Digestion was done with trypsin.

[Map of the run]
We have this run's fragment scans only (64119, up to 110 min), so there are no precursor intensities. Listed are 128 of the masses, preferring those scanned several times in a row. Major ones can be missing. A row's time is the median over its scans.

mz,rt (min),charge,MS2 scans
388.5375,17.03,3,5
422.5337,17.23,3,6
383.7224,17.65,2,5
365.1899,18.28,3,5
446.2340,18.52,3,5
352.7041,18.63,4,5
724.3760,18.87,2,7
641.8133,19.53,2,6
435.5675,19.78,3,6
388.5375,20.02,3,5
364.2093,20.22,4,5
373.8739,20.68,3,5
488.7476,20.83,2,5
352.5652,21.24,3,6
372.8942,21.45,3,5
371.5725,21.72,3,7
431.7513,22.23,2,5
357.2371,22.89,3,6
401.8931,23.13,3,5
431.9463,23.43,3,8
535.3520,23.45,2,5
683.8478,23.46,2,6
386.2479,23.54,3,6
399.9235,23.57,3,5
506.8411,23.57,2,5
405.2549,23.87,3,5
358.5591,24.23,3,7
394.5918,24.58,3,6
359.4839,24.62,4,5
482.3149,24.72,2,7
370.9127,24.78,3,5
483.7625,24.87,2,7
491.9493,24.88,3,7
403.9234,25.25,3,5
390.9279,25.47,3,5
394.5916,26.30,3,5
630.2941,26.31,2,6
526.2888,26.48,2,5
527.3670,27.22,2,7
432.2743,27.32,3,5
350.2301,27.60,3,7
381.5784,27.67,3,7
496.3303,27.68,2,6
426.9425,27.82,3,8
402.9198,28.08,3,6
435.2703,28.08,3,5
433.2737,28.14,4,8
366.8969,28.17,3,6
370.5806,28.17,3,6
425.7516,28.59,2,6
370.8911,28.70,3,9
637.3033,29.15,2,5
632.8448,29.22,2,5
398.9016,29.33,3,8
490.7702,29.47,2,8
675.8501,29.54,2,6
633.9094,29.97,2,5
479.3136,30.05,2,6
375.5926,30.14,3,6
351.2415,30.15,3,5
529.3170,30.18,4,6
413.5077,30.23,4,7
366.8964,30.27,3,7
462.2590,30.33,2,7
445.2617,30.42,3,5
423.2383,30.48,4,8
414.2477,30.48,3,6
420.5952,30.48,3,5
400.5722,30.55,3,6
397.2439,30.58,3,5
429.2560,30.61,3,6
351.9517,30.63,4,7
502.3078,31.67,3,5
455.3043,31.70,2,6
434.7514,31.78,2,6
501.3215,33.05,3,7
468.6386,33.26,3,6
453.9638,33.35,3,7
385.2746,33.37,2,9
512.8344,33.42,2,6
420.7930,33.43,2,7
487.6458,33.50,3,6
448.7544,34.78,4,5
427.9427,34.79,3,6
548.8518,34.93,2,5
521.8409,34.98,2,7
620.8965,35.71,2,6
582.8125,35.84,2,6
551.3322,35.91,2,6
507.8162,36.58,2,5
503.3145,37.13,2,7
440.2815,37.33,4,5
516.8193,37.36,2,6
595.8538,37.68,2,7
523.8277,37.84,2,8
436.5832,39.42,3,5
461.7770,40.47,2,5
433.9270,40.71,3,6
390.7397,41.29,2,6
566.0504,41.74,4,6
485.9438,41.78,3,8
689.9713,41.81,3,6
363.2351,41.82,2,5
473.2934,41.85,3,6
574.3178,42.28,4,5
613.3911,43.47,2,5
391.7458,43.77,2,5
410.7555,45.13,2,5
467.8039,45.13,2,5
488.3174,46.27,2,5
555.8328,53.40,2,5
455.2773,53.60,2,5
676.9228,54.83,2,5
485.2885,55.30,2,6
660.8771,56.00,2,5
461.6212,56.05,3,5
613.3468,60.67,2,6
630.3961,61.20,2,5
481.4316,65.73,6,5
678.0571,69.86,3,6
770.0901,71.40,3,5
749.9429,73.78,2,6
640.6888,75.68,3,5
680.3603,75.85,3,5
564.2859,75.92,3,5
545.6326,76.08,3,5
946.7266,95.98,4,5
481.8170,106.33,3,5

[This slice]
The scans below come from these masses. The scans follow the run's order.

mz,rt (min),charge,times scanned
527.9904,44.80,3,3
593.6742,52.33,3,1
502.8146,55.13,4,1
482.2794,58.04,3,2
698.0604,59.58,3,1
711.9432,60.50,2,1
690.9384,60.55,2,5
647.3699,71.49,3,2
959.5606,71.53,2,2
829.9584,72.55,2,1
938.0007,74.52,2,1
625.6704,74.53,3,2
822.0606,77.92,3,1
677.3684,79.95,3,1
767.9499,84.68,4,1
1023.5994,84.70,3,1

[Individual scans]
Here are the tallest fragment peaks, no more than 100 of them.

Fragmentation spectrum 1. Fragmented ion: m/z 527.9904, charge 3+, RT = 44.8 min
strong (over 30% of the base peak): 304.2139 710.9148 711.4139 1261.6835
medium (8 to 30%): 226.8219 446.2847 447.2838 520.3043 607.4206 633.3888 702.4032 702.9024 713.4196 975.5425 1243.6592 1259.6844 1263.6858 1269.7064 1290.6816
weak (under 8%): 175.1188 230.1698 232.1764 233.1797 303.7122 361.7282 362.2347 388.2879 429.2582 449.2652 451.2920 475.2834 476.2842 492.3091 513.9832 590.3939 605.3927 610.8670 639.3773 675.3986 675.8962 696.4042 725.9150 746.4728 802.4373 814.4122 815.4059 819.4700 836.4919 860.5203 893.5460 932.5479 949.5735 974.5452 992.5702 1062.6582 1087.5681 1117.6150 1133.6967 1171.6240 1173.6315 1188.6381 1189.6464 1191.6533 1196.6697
Interpretation: [+304.2071]-GSALINDK[+304.2071]R
Confidence: 99%
Could also be: nothing close
Assignments: {"175.1188": "y1", "607.4206": "y2", "304.2139": "y2++", "361.7282": "y3++", "836.4919": "y4", "949.5735": "y5", "1062.6582": "y6", "1133.6967": "y7", "610.8670": "y8++", "362.2347": "b1", "449.2652": "b2", "520.3043": "b3", "633.3888": "b4", "746.4728": "b5", "860.5203": "b6", "975.5425": "b7", "590.3939": "y2-NH3", "819.4700": "y4-NH3", "932.5479": "y5-NH3", "492.3091": "a3", "605.3927": "a4"}

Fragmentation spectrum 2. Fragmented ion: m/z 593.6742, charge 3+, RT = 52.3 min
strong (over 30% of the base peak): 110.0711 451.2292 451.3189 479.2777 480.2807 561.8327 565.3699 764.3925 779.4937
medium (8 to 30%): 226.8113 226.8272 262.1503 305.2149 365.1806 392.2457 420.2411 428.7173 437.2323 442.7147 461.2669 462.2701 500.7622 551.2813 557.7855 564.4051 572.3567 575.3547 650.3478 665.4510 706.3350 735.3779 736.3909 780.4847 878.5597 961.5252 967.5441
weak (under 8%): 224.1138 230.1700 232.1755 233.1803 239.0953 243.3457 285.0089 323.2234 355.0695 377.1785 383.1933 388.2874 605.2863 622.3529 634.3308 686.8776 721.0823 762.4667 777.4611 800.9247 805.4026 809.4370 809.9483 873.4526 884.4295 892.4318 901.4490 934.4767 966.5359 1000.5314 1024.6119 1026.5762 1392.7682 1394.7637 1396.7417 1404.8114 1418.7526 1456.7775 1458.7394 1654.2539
Interpretation: [+304.2071]-DMVNHVNTLK[+304.2071]
Confidence: 99%
Could also be: nothing close
Assignments: {"451.3189": "y1", "564.4051": "y2", "665.4510": "y3", "779.4937": "y4", "878.5597": "y5", "420.2411": "b1", "551.2813": "b2", "650.3478": "b3", "764.3925": "b4", "901.4490": "b5", "451.2292": "b5++", "500.7622": "b6++", "557.7855": "b7++", "762.4667": "y4-NH3", "884.4295": "b5-NH3", "442.7147": "b5-NH3++", "392.2457": "a1", "622.3529": "a3", "873.4526": "a5", "110.0711": "immonium H", "305.2149": "intact tag"}

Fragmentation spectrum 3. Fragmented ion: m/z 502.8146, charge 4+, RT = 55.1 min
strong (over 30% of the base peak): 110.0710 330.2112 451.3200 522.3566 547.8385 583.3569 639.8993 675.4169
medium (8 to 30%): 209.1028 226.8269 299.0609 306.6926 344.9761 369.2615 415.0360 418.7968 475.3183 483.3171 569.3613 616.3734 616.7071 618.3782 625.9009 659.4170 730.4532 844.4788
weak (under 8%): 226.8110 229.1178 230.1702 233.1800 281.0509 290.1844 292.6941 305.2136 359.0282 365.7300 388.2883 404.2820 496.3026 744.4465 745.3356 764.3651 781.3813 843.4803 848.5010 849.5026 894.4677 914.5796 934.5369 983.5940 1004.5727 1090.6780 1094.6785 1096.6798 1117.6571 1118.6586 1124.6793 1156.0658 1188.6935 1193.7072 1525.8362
Interpretation: [+304.2071]-K[+304.2071]VEEAIAHAK[+304.2071]
Confidence: 99%
Could also be: nothing close
Assignments: {"451.3200": "y1", "522.3566": "y2", "659.4170": "y3", "330.2112": "y3++", "730.4532": "y4", "365.7300": "y4++", "914.5796": "y6", "369.2615": "b1++", "418.7968": "b2++", "483.3171": "b3++", "1094.6785": "b4", "547.8385": "b4++", "583.3569": "b5++", "639.8993": "b6++", "675.4169": "b7++", "496.3026": "b8+++", "209.1028": "AH internal", "229.1178": "VE internal", "110.0710": "immonium H", "305.2136": "intact tag"}

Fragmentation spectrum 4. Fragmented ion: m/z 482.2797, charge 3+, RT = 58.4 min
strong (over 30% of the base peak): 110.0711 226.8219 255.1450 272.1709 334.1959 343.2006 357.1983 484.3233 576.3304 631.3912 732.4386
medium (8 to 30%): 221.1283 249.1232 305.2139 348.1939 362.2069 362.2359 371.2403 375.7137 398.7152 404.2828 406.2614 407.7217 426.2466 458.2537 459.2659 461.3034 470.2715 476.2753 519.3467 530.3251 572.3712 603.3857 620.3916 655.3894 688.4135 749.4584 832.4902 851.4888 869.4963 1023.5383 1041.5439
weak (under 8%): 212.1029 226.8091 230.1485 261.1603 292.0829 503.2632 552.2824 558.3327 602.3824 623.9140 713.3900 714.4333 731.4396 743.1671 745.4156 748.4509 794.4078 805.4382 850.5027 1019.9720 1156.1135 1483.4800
Interpretation: [+304.2071]-VGN[+0.9840]HTFLVPR
Confidence: 99%
Could also be: nothing close
Assignments: {"272.1709": "y2", "371.2403": "y3", "484.3233": "y4", "631.3912": "y5", "732.4386": "y6", "869.4963": "y7", "1041.5439": "y9", "404.2828": "b1", "461.3034": "b2", "576.3304": "b3", "713.3900": "b4", "357.1983": "b4++", "407.7217": "b5++", "255.1450": "y2-NH3", "714.4333": "y6-H2O", "851.4888": "y7-H2O", "426.2466": "y7-H2O++", "1023.5383": "y9-H2O", "348.1939": "b4-H2O++", "398.7152": "b5-H2O++", "476.2753": "p-H2O+++", "221.1283": "TF-CO internal", "249.1232": "TF internal", "261.1603": "FL internal", "362.2069": "TFL internal", "110.0711": "immonium H", "305.2139": "intact tag"}

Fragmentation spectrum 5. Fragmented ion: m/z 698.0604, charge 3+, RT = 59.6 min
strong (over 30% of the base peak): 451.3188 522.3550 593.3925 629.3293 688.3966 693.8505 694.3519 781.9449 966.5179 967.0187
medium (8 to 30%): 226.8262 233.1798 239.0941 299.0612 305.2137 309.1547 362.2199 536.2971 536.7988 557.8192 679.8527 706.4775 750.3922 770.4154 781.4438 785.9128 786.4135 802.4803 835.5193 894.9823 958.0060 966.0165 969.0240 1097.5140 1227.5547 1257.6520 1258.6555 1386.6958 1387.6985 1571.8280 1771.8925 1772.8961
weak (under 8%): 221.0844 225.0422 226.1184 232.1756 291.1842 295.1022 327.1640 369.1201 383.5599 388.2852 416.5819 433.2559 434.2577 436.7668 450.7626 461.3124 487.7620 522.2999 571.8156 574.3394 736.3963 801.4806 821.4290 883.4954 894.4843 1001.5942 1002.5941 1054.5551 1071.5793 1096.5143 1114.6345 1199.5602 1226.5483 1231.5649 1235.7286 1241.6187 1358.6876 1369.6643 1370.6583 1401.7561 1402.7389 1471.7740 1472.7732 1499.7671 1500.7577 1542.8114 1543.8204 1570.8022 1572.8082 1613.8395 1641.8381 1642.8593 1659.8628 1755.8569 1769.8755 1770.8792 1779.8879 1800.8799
Interpretation: [+304.2071]-RYYLGNADEIAAK[+304.2071]
Confidence: 99%
Could also be: nothing close
Assignments: {"451.3188": "y1", "522.3550": "y2", "593.3925": "y3", "706.4775": "y4", "835.5193": "y5", "461.3124": "b1", "450.7626": "b4++", "1071.5793": "b6", "536.2971": "b6++", "571.8156": "b7++", "1257.6520": "b8", "629.3293": "b8++", "1386.6958": "b9", "693.8505": "b9++", "1499.7671": "b10", "750.3922": "b10++", "1570.8022": "b11", "785.9128": "b11++", "1641.8381": "b12", "821.4290": "b12++", "1613.8395": "y12-H2O", "770.4154": "b3-NH3", "883.4954": "b4-NH3", "1054.5551": "b6-NH3", "1369.6643": "b9-NH3", "1471.7740": "a10", "1542.8114": "a11", "305.2137": "intact tag", "536.7988": "b6++ isotope", "694.3519": "b9++ isotope", "786.4135": "b11++ isotope", "1258.6555": "b8 isotope", "1370.6583": "b9-NH3 isotope", "1387.6985": "b9 isotope", "1472.7732": "a10 isotope", "1500.7577": "b10 isotope", "1543.8204": "a11 isotope"}

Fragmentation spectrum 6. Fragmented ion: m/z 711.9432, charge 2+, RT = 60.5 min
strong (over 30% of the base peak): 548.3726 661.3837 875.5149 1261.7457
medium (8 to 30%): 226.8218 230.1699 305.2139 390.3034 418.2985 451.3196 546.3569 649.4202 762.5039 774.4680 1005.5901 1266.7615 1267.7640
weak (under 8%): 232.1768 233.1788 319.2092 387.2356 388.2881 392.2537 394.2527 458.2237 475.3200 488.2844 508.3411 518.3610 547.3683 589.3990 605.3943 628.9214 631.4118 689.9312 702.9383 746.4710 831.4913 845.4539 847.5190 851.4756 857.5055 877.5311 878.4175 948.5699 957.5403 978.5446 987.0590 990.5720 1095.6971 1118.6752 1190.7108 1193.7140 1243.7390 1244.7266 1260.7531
Interpretation: [+304.2071]-LGADITPK[+304.2071]
Confidence: 99%
Could also be: nothing close
Assignments: {"451.3196": "y1", "548.3726": "y2", "649.4202": "y3", "762.5039": "y4", "877.5311": "y5", "948.5699": "y6", "1005.5901": "y7", "418.2985": "b1", "475.3200": "b2", "546.3569": "b3", "661.3837": "b4", "774.4680": "b5", "875.5149": "b6", "631.4118": "y3-H2O", "857.5055": "b6-H2O", "390.3034": "a1", "518.3610": "a3", "746.4710": "a5", "847.5190": "a6", "702.9383": "p-H2O++", "305.2139": "intact tag"}

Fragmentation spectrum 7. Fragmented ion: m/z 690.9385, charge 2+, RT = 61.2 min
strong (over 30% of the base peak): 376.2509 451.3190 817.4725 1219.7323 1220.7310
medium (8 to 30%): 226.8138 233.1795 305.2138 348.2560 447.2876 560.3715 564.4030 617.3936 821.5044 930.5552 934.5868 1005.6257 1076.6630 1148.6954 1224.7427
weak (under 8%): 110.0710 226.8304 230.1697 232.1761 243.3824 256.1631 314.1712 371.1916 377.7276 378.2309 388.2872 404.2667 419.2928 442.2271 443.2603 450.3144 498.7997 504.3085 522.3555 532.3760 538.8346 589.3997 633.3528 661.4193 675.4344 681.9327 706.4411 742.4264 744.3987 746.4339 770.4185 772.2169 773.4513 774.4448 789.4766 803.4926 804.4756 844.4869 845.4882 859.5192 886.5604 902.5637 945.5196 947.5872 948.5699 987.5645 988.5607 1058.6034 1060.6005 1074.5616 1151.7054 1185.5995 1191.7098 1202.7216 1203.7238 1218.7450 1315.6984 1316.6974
Interpretation: [+304.2071]-AALEQLK[+304.2071]
Confidence: 90%
Could also be: nothing close
Assignments: {"451.3190": "y1", "564.4030": "y2", "821.5044": "y4", "934.5868": "y5", "1005.6257": "y6", "376.2509": "b1", "447.2876": "b2", "560.3715": "b3", "817.4725": "b5", "930.5552": "b6", "675.4344": "y3-NH3", "803.4926": "y4-H2O", "804.4756": "y4-NH3", "348.2560": "a1", "419.2928": "a2", "532.3760": "a3", "789.4766": "a5", "902.5637": "a6", "681.9327": "p-H2O++", "314.1712": "ALE internal", "371.1916": "LEQ internal", "442.2271": "ALEQ internal", "305.2138": "intact tag"}

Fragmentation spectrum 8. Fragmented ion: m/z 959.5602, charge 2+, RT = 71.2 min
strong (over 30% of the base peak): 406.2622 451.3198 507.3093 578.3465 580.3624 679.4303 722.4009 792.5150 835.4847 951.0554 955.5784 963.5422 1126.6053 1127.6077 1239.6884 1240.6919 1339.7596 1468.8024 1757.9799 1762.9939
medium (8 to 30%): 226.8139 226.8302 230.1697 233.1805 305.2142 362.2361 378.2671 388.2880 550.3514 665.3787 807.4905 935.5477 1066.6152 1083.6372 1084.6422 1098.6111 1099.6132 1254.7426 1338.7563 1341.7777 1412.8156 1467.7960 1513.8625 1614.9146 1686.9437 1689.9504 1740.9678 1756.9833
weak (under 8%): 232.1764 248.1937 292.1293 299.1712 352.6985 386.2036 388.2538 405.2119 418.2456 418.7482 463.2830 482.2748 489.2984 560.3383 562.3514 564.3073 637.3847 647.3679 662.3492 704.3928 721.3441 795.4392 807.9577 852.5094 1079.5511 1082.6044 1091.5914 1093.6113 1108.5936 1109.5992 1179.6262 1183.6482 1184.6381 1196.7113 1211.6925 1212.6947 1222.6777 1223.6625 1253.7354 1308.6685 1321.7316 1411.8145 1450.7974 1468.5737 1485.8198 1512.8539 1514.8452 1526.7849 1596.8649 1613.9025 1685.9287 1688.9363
Interpretation: [+304.2071]-TTASGLQYIVEK[+304.2071]
Confidence: 99%
Could also be: nothing close
Assignments: {"451.3198": "y1", "580.3624": "y2", "679.4303": "y3", "792.5150": "y4", "955.5784": "y5", "1083.6372": "y6", "1196.7113": "y7", "1253.7354": "y8", "1411.8145": "y10", "1512.8539": "y11", "406.2622": "b1", "507.3093": "b2", "578.3465": "b3", "665.3787": "b4", "722.4009": "b5", "835.4847": "b6", "963.5422": "b7", "1126.6053": "b8", "1239.6884": "b9", "1338.7563": "b10", "1467.7960": "b11", "562.3514": "y2-H2O", "1066.6152": "y6-NH3", "489.2984": "b2-H2O", "560.3383": "b3-H2O", "647.3679": "b4-H2O", "704.3928": "b5-H2O", "1108.5936": "b8-H2O", "1321.7316": "b10-NH3", "378.2671": "a1", "550.3514": "a3", "637.3847": "a4", "807.4905": "a6", "935.5477": "a7", "1098.6111": "a8", "1211.6925": "a9", "951.0554": "p-NH3++", "292.1293": "QY internal", "299.1712": "GLQ internal", "386.2036": "SGLQ internal", "405.2119": "LQY internal", "305.2142": "intact tag", "1084.6422": "y6 isotope", "1099.6132": "a8 isotope", "1109.5992": "b8-H2O isotope", "1127.6077": "b8 isotope"}

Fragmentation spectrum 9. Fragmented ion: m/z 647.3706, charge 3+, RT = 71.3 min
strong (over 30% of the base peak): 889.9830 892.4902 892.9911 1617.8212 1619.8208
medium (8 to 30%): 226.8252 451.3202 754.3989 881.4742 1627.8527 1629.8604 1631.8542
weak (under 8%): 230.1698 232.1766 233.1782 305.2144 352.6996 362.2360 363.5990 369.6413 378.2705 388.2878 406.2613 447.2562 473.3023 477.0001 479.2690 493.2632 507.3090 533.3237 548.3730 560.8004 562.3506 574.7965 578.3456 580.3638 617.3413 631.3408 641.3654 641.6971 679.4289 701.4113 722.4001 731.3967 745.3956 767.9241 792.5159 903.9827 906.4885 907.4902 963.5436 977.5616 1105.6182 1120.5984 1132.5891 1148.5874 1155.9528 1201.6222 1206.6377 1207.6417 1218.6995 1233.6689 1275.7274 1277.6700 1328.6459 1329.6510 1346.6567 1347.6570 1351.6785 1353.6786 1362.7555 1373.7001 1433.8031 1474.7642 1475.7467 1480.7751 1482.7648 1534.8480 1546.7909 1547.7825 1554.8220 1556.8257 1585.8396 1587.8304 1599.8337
Interpretation: no peptide assigned

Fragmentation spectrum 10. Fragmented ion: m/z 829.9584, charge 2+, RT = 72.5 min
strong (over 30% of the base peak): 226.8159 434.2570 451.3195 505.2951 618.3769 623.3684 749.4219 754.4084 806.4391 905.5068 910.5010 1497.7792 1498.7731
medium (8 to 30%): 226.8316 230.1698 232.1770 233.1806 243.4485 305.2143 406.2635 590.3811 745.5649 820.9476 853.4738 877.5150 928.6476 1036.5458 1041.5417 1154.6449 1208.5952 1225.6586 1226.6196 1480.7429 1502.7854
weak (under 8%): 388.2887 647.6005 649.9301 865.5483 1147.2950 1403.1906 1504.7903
Interpretation: [+304.2071]-EALMGVMGDK[+304.2071]
Confidence: 99%
Could also be: nothing close
Assignments: {"451.3195": "y1", "623.3684": "y3", "754.4084": "y4", "853.4738": "y5", "910.5010": "y6", "1041.5417": "y7", "1225.6586": "y9", "434.2570": "b1", "505.2951": "b2", "618.3769": "b3", "749.4219": "b4", "806.4391": "b5", "905.5068": "b6", "1036.5458": "b7", "1208.5952": "b9", "406.2635": "a1", "590.3811": "a3", "877.5150": "a6", "820.9476": "p-H2O++", "305.2143": "intact tag"}

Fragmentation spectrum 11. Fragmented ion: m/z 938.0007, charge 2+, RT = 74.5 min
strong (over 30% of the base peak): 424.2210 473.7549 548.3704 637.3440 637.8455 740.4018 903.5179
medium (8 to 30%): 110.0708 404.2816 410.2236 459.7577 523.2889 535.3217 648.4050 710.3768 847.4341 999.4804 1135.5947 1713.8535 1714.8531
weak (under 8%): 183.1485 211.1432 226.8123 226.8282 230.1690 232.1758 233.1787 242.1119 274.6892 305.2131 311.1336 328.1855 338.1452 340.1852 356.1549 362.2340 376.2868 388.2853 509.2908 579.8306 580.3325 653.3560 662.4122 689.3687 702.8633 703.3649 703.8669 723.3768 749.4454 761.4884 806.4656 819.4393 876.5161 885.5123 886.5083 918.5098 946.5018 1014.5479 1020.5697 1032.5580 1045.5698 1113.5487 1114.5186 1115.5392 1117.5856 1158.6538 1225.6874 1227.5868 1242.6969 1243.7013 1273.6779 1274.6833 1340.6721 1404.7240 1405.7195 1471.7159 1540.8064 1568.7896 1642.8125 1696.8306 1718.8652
Interpretation: [+304.2071]-VMILDSGDPNGPLSR
Confidence: 99%
Could also be: nothing close
Assignments: {"740.4018": "y7", "999.4804": "y10", "1114.5186": "y11", "1227.5868": "y12", "1340.6721": "y13", "1471.7159": "y14", "404.2816": "b1", "535.3217": "b2", "648.4050": "b3", "761.4884": "b4", "876.5161": "b5", "1020.5697": "b7", "1135.5947": "b8", "723.3768": "y7-NH3", "1117.5856": "b8-H2O", "376.2868": "a1", "305.2131": "intact tag"}
Looks chimeric with: [+304.2071]-GQYGHVVIDMYPLEPGSNPK[+304.2071] (3+, m/z 937.17): y2 548.3704, b3 653.3560, y3 662.4122, b4 710.3768, y4 749.4454, y5 806.4656, b5 847.4341, y6 903.5179, b6 946.5018, y7 1032.5580, b7 1045.5698, b8 1158.6538, y9 1242.6969, b9 1273.6779, b10 1404.7240

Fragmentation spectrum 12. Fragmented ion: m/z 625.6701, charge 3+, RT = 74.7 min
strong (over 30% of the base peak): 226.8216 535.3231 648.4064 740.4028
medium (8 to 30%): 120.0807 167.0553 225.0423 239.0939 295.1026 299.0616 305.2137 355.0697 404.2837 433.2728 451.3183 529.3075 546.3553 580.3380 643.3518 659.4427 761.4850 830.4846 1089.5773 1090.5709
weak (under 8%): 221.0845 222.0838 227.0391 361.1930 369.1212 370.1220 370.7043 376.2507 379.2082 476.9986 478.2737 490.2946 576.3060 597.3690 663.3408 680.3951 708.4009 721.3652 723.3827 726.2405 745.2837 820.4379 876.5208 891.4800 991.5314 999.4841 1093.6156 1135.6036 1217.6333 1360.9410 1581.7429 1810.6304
Same neutral mass as scan 11, at another charge and at about the same time. The peaks in common include scan 11's b1, b2, b3, b4, b5, b8, y7 and y10.
Interpretation: [+304.2071]-VMILDSGDPNGPLSR
Confidence: 99%
Could also be: nothing close
Assignments: {"529.3075": "y5", "643.3518": "y6", "740.4028": "y7", "370.7043": "y7++", "999.4841": "y10", "404.2837": "b1", "535.3231": "b2", "648.4064": "b3", "761.4850": "b4", "876.5208": "b5", "1135.6036": "b8", "723.3827": "y7-NH3", "305.2137": "intact tag"}

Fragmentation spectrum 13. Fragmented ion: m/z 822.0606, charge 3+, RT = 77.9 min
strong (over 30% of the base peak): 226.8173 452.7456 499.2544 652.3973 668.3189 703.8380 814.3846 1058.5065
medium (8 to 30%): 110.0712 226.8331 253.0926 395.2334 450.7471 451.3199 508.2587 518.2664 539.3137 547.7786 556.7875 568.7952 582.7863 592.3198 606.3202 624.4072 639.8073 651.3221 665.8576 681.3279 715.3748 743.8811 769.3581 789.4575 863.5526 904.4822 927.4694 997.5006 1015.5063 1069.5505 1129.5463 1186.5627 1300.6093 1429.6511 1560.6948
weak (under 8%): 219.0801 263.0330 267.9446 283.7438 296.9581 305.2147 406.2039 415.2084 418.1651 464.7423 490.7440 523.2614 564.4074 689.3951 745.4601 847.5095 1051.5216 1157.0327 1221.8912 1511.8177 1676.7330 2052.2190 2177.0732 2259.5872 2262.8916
Interpretation: [+304.2071]-SFIHDMENGAMIYGAAYNR
Confidence: 99%
Could also be: nothing close
Assignments: {"523.2614": "y4", "651.3221": "y6", "814.3846": "y7", "927.4694": "y8", "1058.5065": "y9", "1129.5463": "y10", "1186.5627": "y11", "1300.6093": "y12", "1429.6511": "y13", "1560.6948": "y14", "539.3137": "b2", "652.3973": "b3", "789.4575": "b4", "395.2334": "b4++", "904.4822": "b5", "452.7456": "b5++", "518.2664": "b6++", "582.7863": "b7++", "639.8073": "b8++", "668.3189": "b9++", "703.8380": "b10++", "769.3581": "b11++", "624.4072": "a3", "253.0926": "HD internal", "110.0712": "immonium H", "305.2147": "intact tag"}

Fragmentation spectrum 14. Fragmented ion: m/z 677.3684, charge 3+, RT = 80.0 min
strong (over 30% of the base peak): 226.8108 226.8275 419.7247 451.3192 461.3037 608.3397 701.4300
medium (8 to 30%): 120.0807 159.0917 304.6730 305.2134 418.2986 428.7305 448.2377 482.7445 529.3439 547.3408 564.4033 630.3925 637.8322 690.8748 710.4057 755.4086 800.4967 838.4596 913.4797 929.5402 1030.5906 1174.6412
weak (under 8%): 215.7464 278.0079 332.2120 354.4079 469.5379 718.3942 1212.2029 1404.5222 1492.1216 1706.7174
Interpretation: [+304.2071]-GVM[+15.9949]FTGSTEVATLLQR
Confidence: 99%
Could also be: nothing close
Assignments: {"529.3439": "y4", "630.3925": "y5", "701.4300": "y6", "800.4967": "y7", "929.5402": "y8", "1030.5906": "y9", "1174.6412": "y11", "461.3037": "b2", "608.3397": "b3", "755.4086": "b4", "913.4797": "b6", "120.0807": "immonium F", "305.2134": "intact tag"}

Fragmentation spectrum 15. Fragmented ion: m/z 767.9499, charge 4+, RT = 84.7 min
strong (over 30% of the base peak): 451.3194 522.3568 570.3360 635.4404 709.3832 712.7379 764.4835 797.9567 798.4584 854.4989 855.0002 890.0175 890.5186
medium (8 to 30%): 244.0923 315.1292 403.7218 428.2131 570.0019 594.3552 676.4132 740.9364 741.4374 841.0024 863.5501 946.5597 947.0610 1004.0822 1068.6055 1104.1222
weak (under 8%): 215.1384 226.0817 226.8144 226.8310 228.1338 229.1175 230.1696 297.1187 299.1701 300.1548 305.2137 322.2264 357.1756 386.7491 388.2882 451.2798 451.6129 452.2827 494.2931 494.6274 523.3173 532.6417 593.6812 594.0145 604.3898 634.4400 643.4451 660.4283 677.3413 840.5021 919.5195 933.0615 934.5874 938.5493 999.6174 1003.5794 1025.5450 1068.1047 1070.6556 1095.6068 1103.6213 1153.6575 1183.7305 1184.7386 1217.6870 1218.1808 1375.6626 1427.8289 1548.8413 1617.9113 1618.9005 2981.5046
Interpretation: [+304.2071]-FAADPIK[+304.2071]ENIAINEAVEIAK[+304.2071]
Confidence: 99%
Could also be: nothing close
Assignments: {"451.3194": "y1", "522.3568": "y2", "635.4404": "y3", "764.4835": "y4", "863.5501": "y5", "934.5874": "y6", "452.2827": "b1", "523.3173": "b2", "594.3552": "b3", "709.3832": "b4", "919.5195": "b6", "676.4132": "b7++", "740.9364": "b8++", "797.9567": "b9++", "854.4989": "b10++", "890.0175": "b11++", "946.5597": "b12++", "1003.5794": "b13++", "1068.1047": "b14++", "1103.6213": "b15++", "1217.6870": "b17++", "226.0817": "EN-H2O internal", "228.1338": "NI internal", "229.1175": "VE internal", "244.0923": "EN internal", "297.1187": "NEA-H2O internal", "299.1701": "NIA internal", "300.1548": "EAV internal", "315.1292": "NEA internal", "357.1756": "ENI internal", "428.2131": "ENIA internal", "643.4451": "PIK[+304.2071] internal", "999.6174": "PIK[+304.2071]ENI internal", "305.2137": "intact tag", "741.4374": "b8++ isotope", "798.4584": "b9++ isotope", "855.0002": "b10++ isotope", "890.5186": "b11++ isotope", "947.0610": "b12++ isotope", "1068.6055": "b14++ isotope", "1218.1808": "b17++ isotope"}

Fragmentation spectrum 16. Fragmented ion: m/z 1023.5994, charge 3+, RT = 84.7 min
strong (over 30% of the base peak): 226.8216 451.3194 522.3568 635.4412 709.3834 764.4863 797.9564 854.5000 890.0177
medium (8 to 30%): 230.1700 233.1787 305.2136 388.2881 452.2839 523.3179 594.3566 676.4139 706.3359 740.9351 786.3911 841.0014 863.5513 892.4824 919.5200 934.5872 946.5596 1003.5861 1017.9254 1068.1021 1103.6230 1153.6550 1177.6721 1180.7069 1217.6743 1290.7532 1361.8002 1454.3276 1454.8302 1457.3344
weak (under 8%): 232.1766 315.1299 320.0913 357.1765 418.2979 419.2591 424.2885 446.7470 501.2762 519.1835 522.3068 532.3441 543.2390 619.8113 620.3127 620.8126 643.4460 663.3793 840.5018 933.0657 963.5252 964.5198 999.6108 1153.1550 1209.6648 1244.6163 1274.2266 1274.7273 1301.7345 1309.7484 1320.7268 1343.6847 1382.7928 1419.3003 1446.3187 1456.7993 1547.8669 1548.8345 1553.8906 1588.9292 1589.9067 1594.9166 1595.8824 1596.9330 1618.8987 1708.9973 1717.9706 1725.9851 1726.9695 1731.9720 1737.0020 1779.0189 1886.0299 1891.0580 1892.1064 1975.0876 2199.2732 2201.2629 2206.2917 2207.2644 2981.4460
The same neutral mass as scan 15, in a different charge state and at about the same time. Recurring here: that scan's b15++, b17++, y1, y2, y3, y4, y5 and y6.
Interpretation: [+304.2071]-FAADPIK[+304.2071]ENIAINEAVEIAK[+304.2071]
Confidence: 99%
Could also be: nothing close
Assignments: {"451.3194": "y1", "522.3568": "y2", "635.4412": "y3", "764.4863": "y4", "863.5513": "y5", "934.5872": "y6", "1177.6721": "y8", "1290.7532": "y9", "1361.8002": "y10", "1588.9292": "y12", "1717.9706": "y13", "1180.7069": "y16++", "452.2839": "b1", "523.3179": "b2", "594.3566": "b3", "709.3834": "b4", "919.5200": "b6", "676.4139": "b7++", "740.9351": "b8++", "1594.9166": "b9", "797.9564": "b9++", "854.5000": "b10++", "1779.0189": "b11", "890.0177": "b11++", "1892.1064": "b12", "946.5596": "b12++", "1003.5861": "b13++", "1068.1021": "b14++", "1103.6230": "b15++", "1153.1550": "b16++", "1217.6743": "b17++", "1274.2266": "b18++", "1309.7484": "b19++", "424.2885": "a1", "1017.9254": "p-NH3+++", "315.1299": "NEA internal", "357.1765": "ENI internal", "643.4460": "PIK[+304.2071] internal", "999.6108": "PIK[+304.2071]ENI internal", "305.2136": "intact tag", "1153.6550": "b16++ isotope", "1274.7273": "b18++ isotope"}

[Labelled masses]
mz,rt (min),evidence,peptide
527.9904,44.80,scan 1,[+304.2071]-GSALINDK[+304.2071]R
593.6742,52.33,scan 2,[+304.2071]-DMVNHVNTLK[+304.2071]
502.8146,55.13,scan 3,[+304.2071]-K[+304.2071]VEEAIAHAK[+304.2071]
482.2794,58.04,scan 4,[+304.2071]-VGN[+0.9840]HTFLVPR
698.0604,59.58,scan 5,[+304.2071]-RYYLGNADEIAAK[+304.2071]
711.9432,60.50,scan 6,[+304.2071]-LGADITPK[+304.2071]
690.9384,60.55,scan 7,[+304.2071]-AALEQLK[+304.2071]
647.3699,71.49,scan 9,not assigned
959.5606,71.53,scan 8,[+304.2071]-TTASGLQYIVEK[+304.2071]
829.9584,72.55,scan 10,[+304.2071]-EALMGVMGDK[+304.2071]
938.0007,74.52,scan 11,[+304.2071]-VMILDSGDPNGPLSR
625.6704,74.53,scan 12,[+304.2071]-VMILDSGDPNGPLSR
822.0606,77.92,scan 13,[+304.2071]-SFIHDMENGAMIYGAAYNR
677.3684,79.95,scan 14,[+304.2071]-GVM[+15.9949]FTGSTEVATLLQR
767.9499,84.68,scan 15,[+304.2071]-FAADPIK[+304.2071]ENIAINEAVEIAK[+304.2071]
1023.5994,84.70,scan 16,[+304.2071]-FAADPIK[+304.2071]ENIAINEAVEIAK[+304.2071]